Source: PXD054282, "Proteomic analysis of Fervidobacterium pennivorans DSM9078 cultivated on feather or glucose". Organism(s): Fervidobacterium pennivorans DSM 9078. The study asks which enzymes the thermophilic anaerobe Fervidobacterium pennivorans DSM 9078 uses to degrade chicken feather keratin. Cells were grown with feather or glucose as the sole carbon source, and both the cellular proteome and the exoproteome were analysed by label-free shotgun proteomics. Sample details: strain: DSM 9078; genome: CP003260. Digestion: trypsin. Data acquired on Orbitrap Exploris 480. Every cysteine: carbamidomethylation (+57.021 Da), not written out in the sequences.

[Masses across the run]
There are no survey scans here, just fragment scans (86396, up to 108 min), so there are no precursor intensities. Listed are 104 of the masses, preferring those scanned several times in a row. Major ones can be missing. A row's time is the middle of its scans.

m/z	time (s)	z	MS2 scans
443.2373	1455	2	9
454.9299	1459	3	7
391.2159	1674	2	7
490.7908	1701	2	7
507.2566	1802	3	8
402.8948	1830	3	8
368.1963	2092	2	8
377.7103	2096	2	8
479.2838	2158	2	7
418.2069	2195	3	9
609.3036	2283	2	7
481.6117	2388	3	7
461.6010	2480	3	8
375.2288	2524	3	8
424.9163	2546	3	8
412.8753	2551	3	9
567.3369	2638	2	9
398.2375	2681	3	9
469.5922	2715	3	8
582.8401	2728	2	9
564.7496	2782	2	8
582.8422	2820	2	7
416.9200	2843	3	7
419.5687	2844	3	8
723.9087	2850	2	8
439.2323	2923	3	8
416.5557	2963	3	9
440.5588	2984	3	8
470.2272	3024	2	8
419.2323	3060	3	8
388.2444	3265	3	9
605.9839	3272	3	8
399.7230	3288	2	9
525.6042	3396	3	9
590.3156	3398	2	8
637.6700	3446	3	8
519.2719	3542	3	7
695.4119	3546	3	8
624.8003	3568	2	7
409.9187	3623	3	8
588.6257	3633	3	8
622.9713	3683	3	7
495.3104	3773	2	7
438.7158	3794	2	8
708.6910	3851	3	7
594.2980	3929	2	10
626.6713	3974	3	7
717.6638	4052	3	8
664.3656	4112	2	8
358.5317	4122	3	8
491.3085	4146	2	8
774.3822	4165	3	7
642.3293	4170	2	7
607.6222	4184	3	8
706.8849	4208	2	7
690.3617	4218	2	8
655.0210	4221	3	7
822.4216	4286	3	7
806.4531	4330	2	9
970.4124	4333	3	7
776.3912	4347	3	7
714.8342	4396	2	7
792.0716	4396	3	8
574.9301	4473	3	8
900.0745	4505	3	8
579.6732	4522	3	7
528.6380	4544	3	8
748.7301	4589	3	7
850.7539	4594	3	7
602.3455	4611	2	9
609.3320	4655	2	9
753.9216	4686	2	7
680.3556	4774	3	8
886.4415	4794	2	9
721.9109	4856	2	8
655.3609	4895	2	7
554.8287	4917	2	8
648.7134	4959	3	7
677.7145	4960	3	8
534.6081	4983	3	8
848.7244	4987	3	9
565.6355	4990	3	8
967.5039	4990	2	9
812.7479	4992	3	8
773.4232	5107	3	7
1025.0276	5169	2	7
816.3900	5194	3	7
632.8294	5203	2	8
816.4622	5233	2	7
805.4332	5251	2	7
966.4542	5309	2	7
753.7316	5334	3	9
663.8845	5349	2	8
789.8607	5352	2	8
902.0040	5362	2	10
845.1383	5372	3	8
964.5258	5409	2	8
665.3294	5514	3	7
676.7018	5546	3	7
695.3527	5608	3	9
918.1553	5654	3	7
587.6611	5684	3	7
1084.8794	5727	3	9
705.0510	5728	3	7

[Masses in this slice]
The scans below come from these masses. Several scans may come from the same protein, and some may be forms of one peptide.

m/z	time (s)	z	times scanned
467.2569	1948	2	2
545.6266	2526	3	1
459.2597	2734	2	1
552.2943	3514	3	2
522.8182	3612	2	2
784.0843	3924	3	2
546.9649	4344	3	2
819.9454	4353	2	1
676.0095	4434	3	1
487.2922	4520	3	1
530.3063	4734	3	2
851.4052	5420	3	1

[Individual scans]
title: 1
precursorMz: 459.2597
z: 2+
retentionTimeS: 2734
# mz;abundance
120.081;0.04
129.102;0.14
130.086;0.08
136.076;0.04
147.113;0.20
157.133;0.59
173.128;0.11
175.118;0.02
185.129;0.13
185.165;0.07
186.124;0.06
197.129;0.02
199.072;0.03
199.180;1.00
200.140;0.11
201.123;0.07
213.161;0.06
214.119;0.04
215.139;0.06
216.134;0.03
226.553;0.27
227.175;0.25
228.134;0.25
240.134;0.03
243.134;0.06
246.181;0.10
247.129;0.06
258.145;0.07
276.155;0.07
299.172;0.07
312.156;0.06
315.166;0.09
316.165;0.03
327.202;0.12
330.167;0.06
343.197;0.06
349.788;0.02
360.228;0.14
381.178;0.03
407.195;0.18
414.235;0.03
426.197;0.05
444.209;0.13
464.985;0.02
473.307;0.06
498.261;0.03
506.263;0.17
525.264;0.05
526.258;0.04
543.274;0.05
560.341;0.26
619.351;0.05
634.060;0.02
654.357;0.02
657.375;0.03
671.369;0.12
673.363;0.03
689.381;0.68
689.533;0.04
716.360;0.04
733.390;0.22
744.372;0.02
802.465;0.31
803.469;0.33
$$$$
Leading candidate: ALNIVMEK
Estimated confidence: firm, 99%
Other possibilities: none
Protein: Probable endonuclease 4 (nfo, H9UCY9)
Labelled peaks:
157.133 → a2
733.390 → y6
147.113 → y1
407.195 → y3
506.263 → y4
129.102 → y1-H2O
185.129 → b2
327.202 → int. NIV
130.086 → y1-NH3
276.155 → y2
299.172 → b3
258.145 → y2-H2O
619.351 → y5
716.360 → y6-NH3

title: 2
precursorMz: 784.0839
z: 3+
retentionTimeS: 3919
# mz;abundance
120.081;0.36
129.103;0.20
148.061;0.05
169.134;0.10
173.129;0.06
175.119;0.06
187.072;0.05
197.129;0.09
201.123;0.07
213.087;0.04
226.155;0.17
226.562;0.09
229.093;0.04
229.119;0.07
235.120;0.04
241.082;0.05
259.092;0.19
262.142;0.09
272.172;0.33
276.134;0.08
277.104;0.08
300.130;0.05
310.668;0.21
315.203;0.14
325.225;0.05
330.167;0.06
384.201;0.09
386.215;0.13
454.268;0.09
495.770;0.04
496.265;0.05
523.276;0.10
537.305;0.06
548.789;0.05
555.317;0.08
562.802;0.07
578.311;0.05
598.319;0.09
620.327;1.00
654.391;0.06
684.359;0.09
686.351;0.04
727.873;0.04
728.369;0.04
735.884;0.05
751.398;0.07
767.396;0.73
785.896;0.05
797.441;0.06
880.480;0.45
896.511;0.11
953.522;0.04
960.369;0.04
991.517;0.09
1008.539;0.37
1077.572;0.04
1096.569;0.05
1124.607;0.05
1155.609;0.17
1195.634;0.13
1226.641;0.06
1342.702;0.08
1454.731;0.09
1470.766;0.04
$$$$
Leading candidate: VPKETVEIGGNAFQIFPHNPR
Estimated confidence: firm, 99%
Other possibilities: none
Protein: Probable endonuclease 4 (nfo, H9UCY9)
Labelled peaks:
620.327 → y5
767.396 → y6
880.480 → y7
1008.539 → y8
120.081 → immonium F
272.172 → y2
310.668 → y5²⁺
1155.609 → y9
226.155 → int. PK
386.215 → y3
1195.634 → b12
896.511 → b8
169.134 → a2
523.276 → y4
384.201 → y6²⁺
991.517 → y8-NH3
454.268 → b4
598.319 → b12²⁺
1454.731 → y13
684.359 → int. PKETVE
262.142 → y4²⁺
197.129 → b2
276.134 → int. FQ
1342.702 → b13
555.317 → b5
201.123 → int. TV
229.119 → int. VE
562.802 → b11²⁺
1226.641 → y10
330.167 → int. ETV
175.119 → y1
173.129 → int. TV-CO
537.305 → b5-H2O
300.130 → int. GGNA
1124.607 → b11
496.265 → y8-NH3²⁺
325.225 → b3
735.884 → b14²⁺
578.311 → y9²⁺
1470.766 → b14
728.369 → y13²⁺ 13C
229.093 → int. GGN
235.120 → int. PH
727.873 → y13²⁺

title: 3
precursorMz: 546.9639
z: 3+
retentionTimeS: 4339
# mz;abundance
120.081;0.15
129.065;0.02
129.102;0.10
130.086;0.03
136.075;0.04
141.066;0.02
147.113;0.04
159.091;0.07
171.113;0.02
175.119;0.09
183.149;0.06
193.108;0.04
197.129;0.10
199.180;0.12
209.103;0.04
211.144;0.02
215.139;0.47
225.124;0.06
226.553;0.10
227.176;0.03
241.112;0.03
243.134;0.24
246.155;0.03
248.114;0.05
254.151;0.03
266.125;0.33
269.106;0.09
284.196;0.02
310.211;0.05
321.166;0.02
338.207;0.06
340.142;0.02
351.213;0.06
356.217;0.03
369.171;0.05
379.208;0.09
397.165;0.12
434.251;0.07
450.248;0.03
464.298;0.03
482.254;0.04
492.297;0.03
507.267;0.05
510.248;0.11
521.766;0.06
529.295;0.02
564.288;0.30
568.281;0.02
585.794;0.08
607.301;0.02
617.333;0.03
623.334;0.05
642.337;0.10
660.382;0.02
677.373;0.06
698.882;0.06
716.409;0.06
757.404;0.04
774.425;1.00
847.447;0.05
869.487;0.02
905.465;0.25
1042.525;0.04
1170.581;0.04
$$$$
Leading candidate: ELIIGAHMPIGGGFAR
Estimated confidence: firm, 99%
Other possibilities: none
Protein: Probable endonuclease 4 (nfo, H9UCY9)
Labelled peaks:
774.425 → y8
215.139 → a2
266.125 → int. GAH
564.288 → y6
905.465 → y9
243.134 → b2
120.081 → immonium F
199.180 → int. LI-CO
397.165 → int. GAHM
642.337 → y13²⁺
175.119 → y1
379.208 → int. IGAH
269.106 → int. HM
585.794 → y12²⁺
521.766 → y10²⁺
225.124 → b2-H2O
677.373 → y7
698.882 → y14²⁺
183.149 → int. PI-CO
716.409 → b7-H2O
338.207 → b3-H2O
847.447 → b8-H2O
507.267 → y5
209.103 → int. AH
757.404 → y8-NH3
1042.525 → y10
1170.581 → y12
227.176 → int. LI
246.155 → y2
450.248 → y4
356.217 → b3
241.112 → int. HM-CO
340.142 → int. AHM
171.113 → int. IG
129.065 → int. GA
211.144 → int. PI
529.295 → b10-H2O²⁺
284.196 → int. IIG

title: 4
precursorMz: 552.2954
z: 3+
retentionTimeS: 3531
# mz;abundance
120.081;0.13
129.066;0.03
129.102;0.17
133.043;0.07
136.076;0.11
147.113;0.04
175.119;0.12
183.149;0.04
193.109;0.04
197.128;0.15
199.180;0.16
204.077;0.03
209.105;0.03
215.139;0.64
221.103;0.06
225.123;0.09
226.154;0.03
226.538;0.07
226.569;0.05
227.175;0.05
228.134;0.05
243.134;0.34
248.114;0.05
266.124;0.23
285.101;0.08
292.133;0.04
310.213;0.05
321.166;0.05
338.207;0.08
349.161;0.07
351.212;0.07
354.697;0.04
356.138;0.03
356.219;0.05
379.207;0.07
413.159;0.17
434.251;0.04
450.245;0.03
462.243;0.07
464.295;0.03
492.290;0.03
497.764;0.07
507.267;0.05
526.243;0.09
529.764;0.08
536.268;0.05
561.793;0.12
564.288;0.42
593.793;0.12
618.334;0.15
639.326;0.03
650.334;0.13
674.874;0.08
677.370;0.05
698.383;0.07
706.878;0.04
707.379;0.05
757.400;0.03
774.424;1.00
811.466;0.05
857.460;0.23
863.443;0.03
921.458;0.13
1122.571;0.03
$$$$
Relative to scan 3, the neutral mass is about 15.99 Da heavier. The peaks in common include that scan's b2, b3, y1, y4, y5, y6, y7 and y8. Moved by the same mass, divided by the ion's charge: that scan's y9 to 921.458, y10²⁺ to 529.764, y12²⁺ to 593.793, y13²⁺ to 650.334, y14²⁺ to 706.878.
Leading candidate: ELIIGAHM[Oxidation]PIGGGFAR
Estimated confidence: firm, 99%
Other possibilities: none
Protein: Probable endonuclease 4 (nfo, H9UCY9)
Labelled peaks:
774.424 → y8
215.139 → a2
564.288 → y6
243.134 → b2
266.124 → int. GAH
857.460 → y9-CH4SO
413.159 → int. GAHM[Oxidation]
199.180 → int. LI-CO
618.334 → y13-CH4SO²⁺
120.081 → immonium F
921.458 → y9
650.334 → y13²⁺
593.793 → y12²⁺
561.793 → y12-CH4SO²⁺
175.119 → y1
225.123 → b2-H2O
285.101 → int. HM[Oxidation]
529.764 → y10²⁺
338.207 → b3-H2O
674.874 → y14-CH4SO²⁺
497.764 → y10-CH4SO²⁺
379.207 → y8-NH3²⁺
356.219 → b3
507.267 → y5
227.175 → int. LI
707.379 → y14²⁺ 13C
228.134 → int. IGG
677.370 → y7
706.878 → y14²⁺
863.443 → b8-H2O
209.105 → int. AH
757.400 → y8-NH3
129.066 → int. GA
450.245 → y4
356.138 → int. AHM[Oxidation]

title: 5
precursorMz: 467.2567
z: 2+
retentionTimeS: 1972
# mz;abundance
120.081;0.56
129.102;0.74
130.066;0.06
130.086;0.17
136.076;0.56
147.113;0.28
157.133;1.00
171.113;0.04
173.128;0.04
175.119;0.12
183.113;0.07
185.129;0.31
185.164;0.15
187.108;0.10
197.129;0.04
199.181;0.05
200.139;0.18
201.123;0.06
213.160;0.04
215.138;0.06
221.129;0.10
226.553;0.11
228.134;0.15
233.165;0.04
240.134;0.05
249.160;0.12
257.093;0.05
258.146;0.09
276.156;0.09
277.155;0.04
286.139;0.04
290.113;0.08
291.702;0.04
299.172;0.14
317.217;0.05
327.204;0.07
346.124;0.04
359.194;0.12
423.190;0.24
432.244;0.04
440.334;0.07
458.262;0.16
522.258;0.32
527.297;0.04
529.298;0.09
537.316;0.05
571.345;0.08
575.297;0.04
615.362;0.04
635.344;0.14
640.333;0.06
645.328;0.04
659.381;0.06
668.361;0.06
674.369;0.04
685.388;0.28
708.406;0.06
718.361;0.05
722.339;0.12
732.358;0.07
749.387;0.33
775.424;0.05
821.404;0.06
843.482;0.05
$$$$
Compared with scan 1, this peptide measures about 15.99 Da heavier. The peaks in common include that scan's b2, b3, y1 and y2. Moved by the same mass: that scan's y3 to 423.190, y4 to 522.258, y5 to 635.344, y6 to 749.387.
Leading candidate: ALNIVM[Oxidation]EK
Estimated confidence: firm, 99%
Other possibilities: none
Protein: Probable endonuclease 4 (nfo, H9UCY9)
Labelled peaks:
157.133 → a2
129.102 → y1-H2O
749.387 → y6
522.258 → y4
185.129 → b2
685.388 → y6-CH4SO
147.113 → y1
423.190 → y3
130.086 → y1-NH3
458.262 → y4-CH4SO
299.172 → b3
635.344 → y5
359.194 → y3-CH4SO
258.146 → y2-H2O
276.156 → y2
571.345 → y5-CH4SO
732.358 → y6-NH3
327.204 → int. NIV

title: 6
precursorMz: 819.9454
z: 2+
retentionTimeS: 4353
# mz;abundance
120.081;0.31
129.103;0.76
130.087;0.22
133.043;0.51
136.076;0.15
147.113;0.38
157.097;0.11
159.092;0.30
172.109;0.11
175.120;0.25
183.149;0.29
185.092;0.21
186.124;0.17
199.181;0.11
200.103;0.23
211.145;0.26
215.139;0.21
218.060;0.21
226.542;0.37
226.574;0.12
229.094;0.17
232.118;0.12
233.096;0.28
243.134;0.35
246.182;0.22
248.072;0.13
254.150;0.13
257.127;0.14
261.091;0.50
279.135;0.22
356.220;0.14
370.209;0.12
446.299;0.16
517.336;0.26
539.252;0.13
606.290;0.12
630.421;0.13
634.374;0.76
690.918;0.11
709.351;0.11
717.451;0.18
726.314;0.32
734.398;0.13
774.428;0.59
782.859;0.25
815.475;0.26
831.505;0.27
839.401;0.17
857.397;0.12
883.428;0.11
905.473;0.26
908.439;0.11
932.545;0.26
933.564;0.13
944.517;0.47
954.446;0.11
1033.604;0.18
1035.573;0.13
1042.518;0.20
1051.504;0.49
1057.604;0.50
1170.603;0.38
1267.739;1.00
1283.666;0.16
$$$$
Same neutral mass as scan 3, at another charge and at about the same time. The peaks in common include that scan's b2, b3, y1, y8, y9, y10 and y12.
Leading candidate: ELIIGAHMPIGGGFAR
Estimated confidence: good, 90%
Other possibilities: none
Protein: Probable endonuclease 4 (nfo, H9UCY9)
Labelled peaks:
774.428 → y8
1057.604 → b10-H2O
944.517 → b9-H2O
1170.603 → y12
243.134 → b2
120.081 → immonium F
905.473 → y9
175.120 → y1
215.139 → a2
1042.518 → y10
1283.666 → y13
356.220 → b3

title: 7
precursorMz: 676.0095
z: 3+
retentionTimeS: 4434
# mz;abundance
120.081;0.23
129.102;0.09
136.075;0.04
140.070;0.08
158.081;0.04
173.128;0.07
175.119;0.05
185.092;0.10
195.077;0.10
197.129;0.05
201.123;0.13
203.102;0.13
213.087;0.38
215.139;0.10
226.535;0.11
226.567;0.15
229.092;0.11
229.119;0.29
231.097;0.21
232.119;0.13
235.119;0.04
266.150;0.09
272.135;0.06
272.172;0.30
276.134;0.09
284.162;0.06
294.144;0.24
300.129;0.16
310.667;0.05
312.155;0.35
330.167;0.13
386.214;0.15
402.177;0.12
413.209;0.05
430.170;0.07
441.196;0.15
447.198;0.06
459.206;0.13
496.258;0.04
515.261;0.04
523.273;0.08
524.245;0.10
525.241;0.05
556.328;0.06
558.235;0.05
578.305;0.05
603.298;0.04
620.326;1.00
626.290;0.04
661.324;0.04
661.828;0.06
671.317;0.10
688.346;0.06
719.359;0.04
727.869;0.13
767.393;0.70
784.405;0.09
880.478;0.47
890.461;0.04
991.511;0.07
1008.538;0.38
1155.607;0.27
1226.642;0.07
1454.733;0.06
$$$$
Compared with scan 2, this peptide measures about 324.22 Da lighter. The peaks in common include that scan's y6, y7, y8, y9, y9²⁺, y10, y13 and y13²⁺. Moved by the same mass: that scan's b5 to 231.097 (b2 here).
Leading candidate: ETVEIGGNAFQIFPHNPR
Estimated confidence: firm, 99%
Other possibilities: none
Protein: Probable endonuclease 4 (nfo, H9UCY9)
Labelled peaks:
620.326 → y5
767.393 → y6
880.478 → y7
1008.538 → y8
213.087 → b2-H2O
312.155 → b3-H2O
272.172 → y2
229.119 → int. VE
1155.607 → y9
120.081 → immonium F
231.097 → b2
300.129 → int. GGNA
386.214 → y3
441.196 → b4-H2O
201.123 → int. TV
203.102 → a2
330.167 → b3
727.869 → y13²⁺
459.206 → b4
229.092 → int. GGN
276.134 → int. FQ
784.405 → y14²⁺
523.273 → y4
173.128 → int. TV-CO
1226.642 → y10
991.511 → y8-NH3
1454.733 → y13
578.305 → y9²⁺
175.119 → y1
310.667 → y5²⁺
603.298 → y5-NH3
719.359 → y13-NH3²⁺
496.258 → y8-NH3²⁺
235.119 → int. PH

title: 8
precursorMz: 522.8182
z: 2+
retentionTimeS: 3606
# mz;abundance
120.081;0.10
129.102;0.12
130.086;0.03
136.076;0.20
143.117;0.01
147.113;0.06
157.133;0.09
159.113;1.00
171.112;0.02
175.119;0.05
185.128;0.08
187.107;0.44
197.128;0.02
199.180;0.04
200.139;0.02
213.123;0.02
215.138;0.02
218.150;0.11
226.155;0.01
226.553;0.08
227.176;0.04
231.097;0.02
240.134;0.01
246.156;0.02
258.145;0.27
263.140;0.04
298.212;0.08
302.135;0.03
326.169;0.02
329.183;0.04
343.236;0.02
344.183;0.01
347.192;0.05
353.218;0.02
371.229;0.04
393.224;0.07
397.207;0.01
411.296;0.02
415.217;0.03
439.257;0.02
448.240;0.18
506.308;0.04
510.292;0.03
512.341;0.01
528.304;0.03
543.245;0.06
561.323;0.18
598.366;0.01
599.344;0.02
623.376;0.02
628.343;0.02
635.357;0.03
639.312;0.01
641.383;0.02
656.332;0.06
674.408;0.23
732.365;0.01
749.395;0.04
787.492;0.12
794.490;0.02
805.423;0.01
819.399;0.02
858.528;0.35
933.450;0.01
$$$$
Leading candidate: SVALLITEAK
Estimated confidence: firm, 99%
Other possibilities: none
Protein: Probable endonuclease 4 (nfo, H9UCY9)
Labelled peaks:
159.113 → a2
187.107 → b2
858.528 → y8
258.145 → b3
674.408 → y6
448.240 → y4
561.323 → y5
787.492 → y7
129.102 → y1-H2O
218.150 → y2
157.133 → int. AL-CO
298.212 → int. ALL
185.128 → int. AL
147.113 → y1
347.192 → y3
227.176 → int. LL
329.183 → y3-H2O
199.180 → int. LL-CO
371.229 → b4
302.135 → int. TEA
130.086 → y1-NH3
415.217 → int. ITEA
215.138 → int. IT
231.097 → int. TE
343.236 → a4
200.139 → y2-H2O
411.296 → int. ALLI
197.128 → int. IT-H2O
171.112 → int. VA
326.169 → int. ITE-H2O
353.218 → b4-H2O
143.117 → int. VA-CO
344.183 → int. ITE
240.134 → b3-H2O
Likely also present: QREELYNEIFAR/3 at m/z 523.27, with y1 175.119, y2 246.156, y3 393.224, y4 506.308, b5 656.332, y6 749.395, b6 819.399

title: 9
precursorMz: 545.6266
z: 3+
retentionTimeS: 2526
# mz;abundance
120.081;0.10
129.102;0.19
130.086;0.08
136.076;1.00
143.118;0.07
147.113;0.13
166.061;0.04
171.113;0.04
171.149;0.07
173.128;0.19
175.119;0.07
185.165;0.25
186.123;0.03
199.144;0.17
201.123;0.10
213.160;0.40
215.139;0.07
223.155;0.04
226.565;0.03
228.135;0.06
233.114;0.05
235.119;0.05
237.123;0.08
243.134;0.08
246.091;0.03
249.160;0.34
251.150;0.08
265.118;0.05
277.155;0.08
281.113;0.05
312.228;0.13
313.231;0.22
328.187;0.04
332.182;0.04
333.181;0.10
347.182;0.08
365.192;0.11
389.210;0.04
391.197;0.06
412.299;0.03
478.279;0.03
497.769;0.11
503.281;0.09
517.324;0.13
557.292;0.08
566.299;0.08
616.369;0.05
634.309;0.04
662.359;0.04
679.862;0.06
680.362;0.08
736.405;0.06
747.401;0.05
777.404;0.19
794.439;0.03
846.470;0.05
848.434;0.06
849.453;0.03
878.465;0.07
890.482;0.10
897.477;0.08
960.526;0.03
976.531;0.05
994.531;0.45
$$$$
Leading candidate: YLNIHPGSHLGLGEK
Estimated confidence: firm, 99%
Other possibilities: none
Protein: Probable endonuclease 4 (nfo, H9UCY9)
Labelled peaks:
136.076 → immonium Y
994.531 → y10
249.160 → a2
129.102 → y1-H2O
777.404 → b7-H2O
147.113 → y1
497.769 → y10²⁺
365.192 → int. NIH
333.181 → y3
503.281 → y5
566.299 → y11²⁺
251.150 → int. IH
277.155 → b2
130.086 → y1-NH3
897.477 → y9
680.362 → b13²⁺
557.292 → y11-H2O²⁺
143.118 → int. LG-CO
679.862 → y13²⁺
228.135 → int. LN
736.405 → y14²⁺
391.197 → b3
616.369 → y6
235.119 → int. HP
223.155 → int. IH-CO
389.210 → b7-H2O²⁺
171.113 → int. LG
478.279 → int. LNIH

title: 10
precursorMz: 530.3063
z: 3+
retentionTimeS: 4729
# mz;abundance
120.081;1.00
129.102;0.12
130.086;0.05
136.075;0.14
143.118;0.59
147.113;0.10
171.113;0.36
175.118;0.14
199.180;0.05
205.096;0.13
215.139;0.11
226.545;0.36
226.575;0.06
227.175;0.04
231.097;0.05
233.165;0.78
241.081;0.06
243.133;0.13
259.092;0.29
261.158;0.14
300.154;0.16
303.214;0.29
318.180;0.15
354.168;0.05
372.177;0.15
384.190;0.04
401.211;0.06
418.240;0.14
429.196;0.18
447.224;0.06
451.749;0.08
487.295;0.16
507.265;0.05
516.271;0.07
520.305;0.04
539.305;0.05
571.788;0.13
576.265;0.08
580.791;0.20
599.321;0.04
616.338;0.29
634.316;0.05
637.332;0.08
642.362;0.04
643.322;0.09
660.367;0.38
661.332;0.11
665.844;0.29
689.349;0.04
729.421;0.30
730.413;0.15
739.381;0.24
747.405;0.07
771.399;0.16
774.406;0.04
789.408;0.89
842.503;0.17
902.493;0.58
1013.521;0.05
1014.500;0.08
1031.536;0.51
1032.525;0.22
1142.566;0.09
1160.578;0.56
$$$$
Leading candidate: EKNVYILLENVVR
Estimated confidence: good, 90%
Other possibilities: none
Protein: Probable endonuclease 4 (nfo, H9UCY9)
Labelled peaks:
729.421 → y6
616.338 → y5
842.503 → y7
487.295 → y4
300.154 → y5-NH3²⁺
136.075 → immonium Y
175.118 → y1
747.405 → b6
634.316 → b5
599.321 → y5-NH3

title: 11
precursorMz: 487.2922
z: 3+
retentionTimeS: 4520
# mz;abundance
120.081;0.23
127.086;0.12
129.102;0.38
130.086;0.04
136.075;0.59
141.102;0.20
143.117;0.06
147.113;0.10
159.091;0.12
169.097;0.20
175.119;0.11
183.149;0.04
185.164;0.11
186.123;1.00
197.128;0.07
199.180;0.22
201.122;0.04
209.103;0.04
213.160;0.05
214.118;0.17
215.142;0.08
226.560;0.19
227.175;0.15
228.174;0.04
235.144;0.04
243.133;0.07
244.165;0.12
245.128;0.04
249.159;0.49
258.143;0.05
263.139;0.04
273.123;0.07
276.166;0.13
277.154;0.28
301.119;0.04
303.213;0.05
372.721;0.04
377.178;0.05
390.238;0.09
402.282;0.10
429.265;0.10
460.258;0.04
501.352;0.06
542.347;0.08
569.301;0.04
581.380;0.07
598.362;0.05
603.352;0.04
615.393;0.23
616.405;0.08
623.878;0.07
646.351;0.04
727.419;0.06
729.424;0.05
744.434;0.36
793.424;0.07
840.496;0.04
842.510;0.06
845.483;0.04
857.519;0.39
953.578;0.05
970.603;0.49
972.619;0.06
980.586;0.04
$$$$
Leading candidate: NVYILLENVVRK
Estimated confidence: firm, 99%
Other possibilities: none
Protein: Probable endonuclease 4 (nfo, H9UCY9)
Labelled peaks:
186.123 → a2
136.075 → immonium Y
249.159 → int. YI-CO
970.603 → y8
857.519 → y7
129.102 → y1-H2O
744.434 → y6
277.154 → int. YI
615.393 → y5
199.180 → int. IL-CO
214.118 → b2
227.175 → int. IL
402.282 → y3
147.113 → y1
429.265 → y7²⁺
390.238 → int. YIL
542.347 → y9²⁺
243.133 → int. LE
623.878 → y10²⁺
501.352 → y4
377.178 → b3
598.362 → y5-NH3
303.213 → y2
953.578 → y8-NH3
235.144 → int. VY-CO
840.496 → y7-NH3
263.139 → int. VY
372.721 → y6²⁺
603.352 → b5
845.483 → b7
130.086 → y1-NH3

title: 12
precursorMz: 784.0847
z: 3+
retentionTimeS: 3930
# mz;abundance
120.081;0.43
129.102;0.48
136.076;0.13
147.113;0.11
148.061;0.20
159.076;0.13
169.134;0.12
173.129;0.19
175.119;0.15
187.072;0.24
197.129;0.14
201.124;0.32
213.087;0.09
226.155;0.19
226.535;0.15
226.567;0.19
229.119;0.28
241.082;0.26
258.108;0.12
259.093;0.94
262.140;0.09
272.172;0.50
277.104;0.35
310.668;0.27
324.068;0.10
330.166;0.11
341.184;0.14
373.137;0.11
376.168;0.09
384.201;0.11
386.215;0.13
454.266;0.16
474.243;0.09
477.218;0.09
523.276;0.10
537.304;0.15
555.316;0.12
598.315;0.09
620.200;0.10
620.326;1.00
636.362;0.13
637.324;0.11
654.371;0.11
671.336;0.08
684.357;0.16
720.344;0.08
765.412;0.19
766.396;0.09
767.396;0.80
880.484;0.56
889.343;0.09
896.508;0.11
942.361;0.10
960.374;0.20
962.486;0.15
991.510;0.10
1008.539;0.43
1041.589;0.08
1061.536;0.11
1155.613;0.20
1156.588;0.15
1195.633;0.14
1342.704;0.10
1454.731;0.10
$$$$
Same precursor as scan 2 and at about the same time. Recurring here: that scan's y5, y5²⁺, y6, y6²⁺, y7, y8, y9 and y13.
Leading candidate: VPKETVEIGGNAFQIFPHNPR
Estimated confidence: firm, 99%
Other possibilities: none
Protein: Probable endonuclease 4 (nfo, H9UCY9)
Labelled peaks:
620.326 → y5
767.396 → y6
880.484 → y7
272.172 → y2
1008.539 → y8
120.081 → immonium F
201.124 → int. TV
229.119 → int. VE
310.668 → y5²⁺
1155.613 → y9
226.155 → int. PK
765.412 → b7-H2O
173.129 → int. TV-CO
454.266 → b4
684.357 → int. PKETVE
537.304 → b5-H2O
175.119 → y1
1195.633 → b12
197.129 → b2
386.215 → y3
555.316 → b5
169.134 → a2
896.508 → b8
330.166 → int. ETV
384.201 → y6²⁺
523.276 → y4
1454.731 → y13
1342.704 → b13
991.510 → y8-NH3
598.315 → b12²⁺
766.396 → b7-NH3
262.140 → y4²⁺

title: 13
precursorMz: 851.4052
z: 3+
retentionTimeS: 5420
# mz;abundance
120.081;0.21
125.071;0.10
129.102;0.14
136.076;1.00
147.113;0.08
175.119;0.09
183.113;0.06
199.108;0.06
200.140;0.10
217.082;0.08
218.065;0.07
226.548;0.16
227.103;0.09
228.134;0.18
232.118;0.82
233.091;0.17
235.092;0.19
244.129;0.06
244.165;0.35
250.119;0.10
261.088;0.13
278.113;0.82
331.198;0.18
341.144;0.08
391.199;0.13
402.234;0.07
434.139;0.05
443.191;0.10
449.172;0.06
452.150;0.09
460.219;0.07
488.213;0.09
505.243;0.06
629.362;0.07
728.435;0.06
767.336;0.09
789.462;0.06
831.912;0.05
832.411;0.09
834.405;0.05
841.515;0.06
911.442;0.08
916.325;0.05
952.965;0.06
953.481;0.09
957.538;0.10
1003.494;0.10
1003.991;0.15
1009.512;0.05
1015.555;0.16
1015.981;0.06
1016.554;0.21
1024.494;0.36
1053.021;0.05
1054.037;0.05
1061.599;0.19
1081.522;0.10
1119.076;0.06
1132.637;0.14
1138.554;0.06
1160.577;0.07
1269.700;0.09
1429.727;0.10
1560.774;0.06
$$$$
Leading candidate: YNLNPENFMCHAGYLVNIASPK
Estimated confidence: firm, 99%
Other possibilities: none
Protein: Probable endonuclease 4 (nfo, H9UCY9)
Labelled peaks:
136.076 → immonium Y
278.113 → b2
1024.494 → y18²⁺
244.165 → y2
120.081 → immonium F
1061.599 → y10
331.198 → y3
228.134 → int. NL
129.102 → y1-H2O
1132.637 → y11
261.088 → b2-NH3
391.199 → b3
1081.522 → y19²⁺
200.140 → int. NL-CO
250.119 → a2
1429.727 → y13
488.213 → b4-NH3
1269.700 → y12
227.103 → int. PE
341.144 → int. NPE
911.442 → y16²⁺
147.113 → y1
629.362 → y6
402.234 → y4
728.435 → y7
1015.981 → y18-NH3²⁺
199.108 → int. PE-CO
1560.774 → y14
841.515 → y8
505.243 → b4

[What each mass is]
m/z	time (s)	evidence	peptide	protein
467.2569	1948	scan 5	ALNIVM[Oxidation]EK	nfo
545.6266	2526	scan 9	YLNIHPGSHLGLGEK	nfo
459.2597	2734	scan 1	ALNIVMEK	nfo
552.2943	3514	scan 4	ELIIGAHM[Oxidation]PIGGGFAR	nfo
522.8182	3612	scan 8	SVALLITEAK	nfo
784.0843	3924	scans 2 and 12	VPKETVEIGGNAFQIFPHNPR	nfo
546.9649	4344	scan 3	ELIIGAHMPIGGGFAR	nfo
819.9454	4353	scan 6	ELIIGAHMPIGGGFAR	nfo
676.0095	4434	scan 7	ETVEIGGNAFQIFPHNPR	nfo
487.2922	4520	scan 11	NVYILLENVVRK	nfo
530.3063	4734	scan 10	EKNVYILLENVVR	nfo
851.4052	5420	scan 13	YNLNPENFMCHAGYLVNIASPK	nfo

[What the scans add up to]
- Scans 1, 2, 3, 4, 5, 6, 7, 8, 9, 10, 11, 12 and 13: 9 peptides of Probable endonuclease 4 (nfo, H9UCY9). These scans cover residues 6-42, 64-85, 92-101, 110-124 and 133-154 of its 288 residues.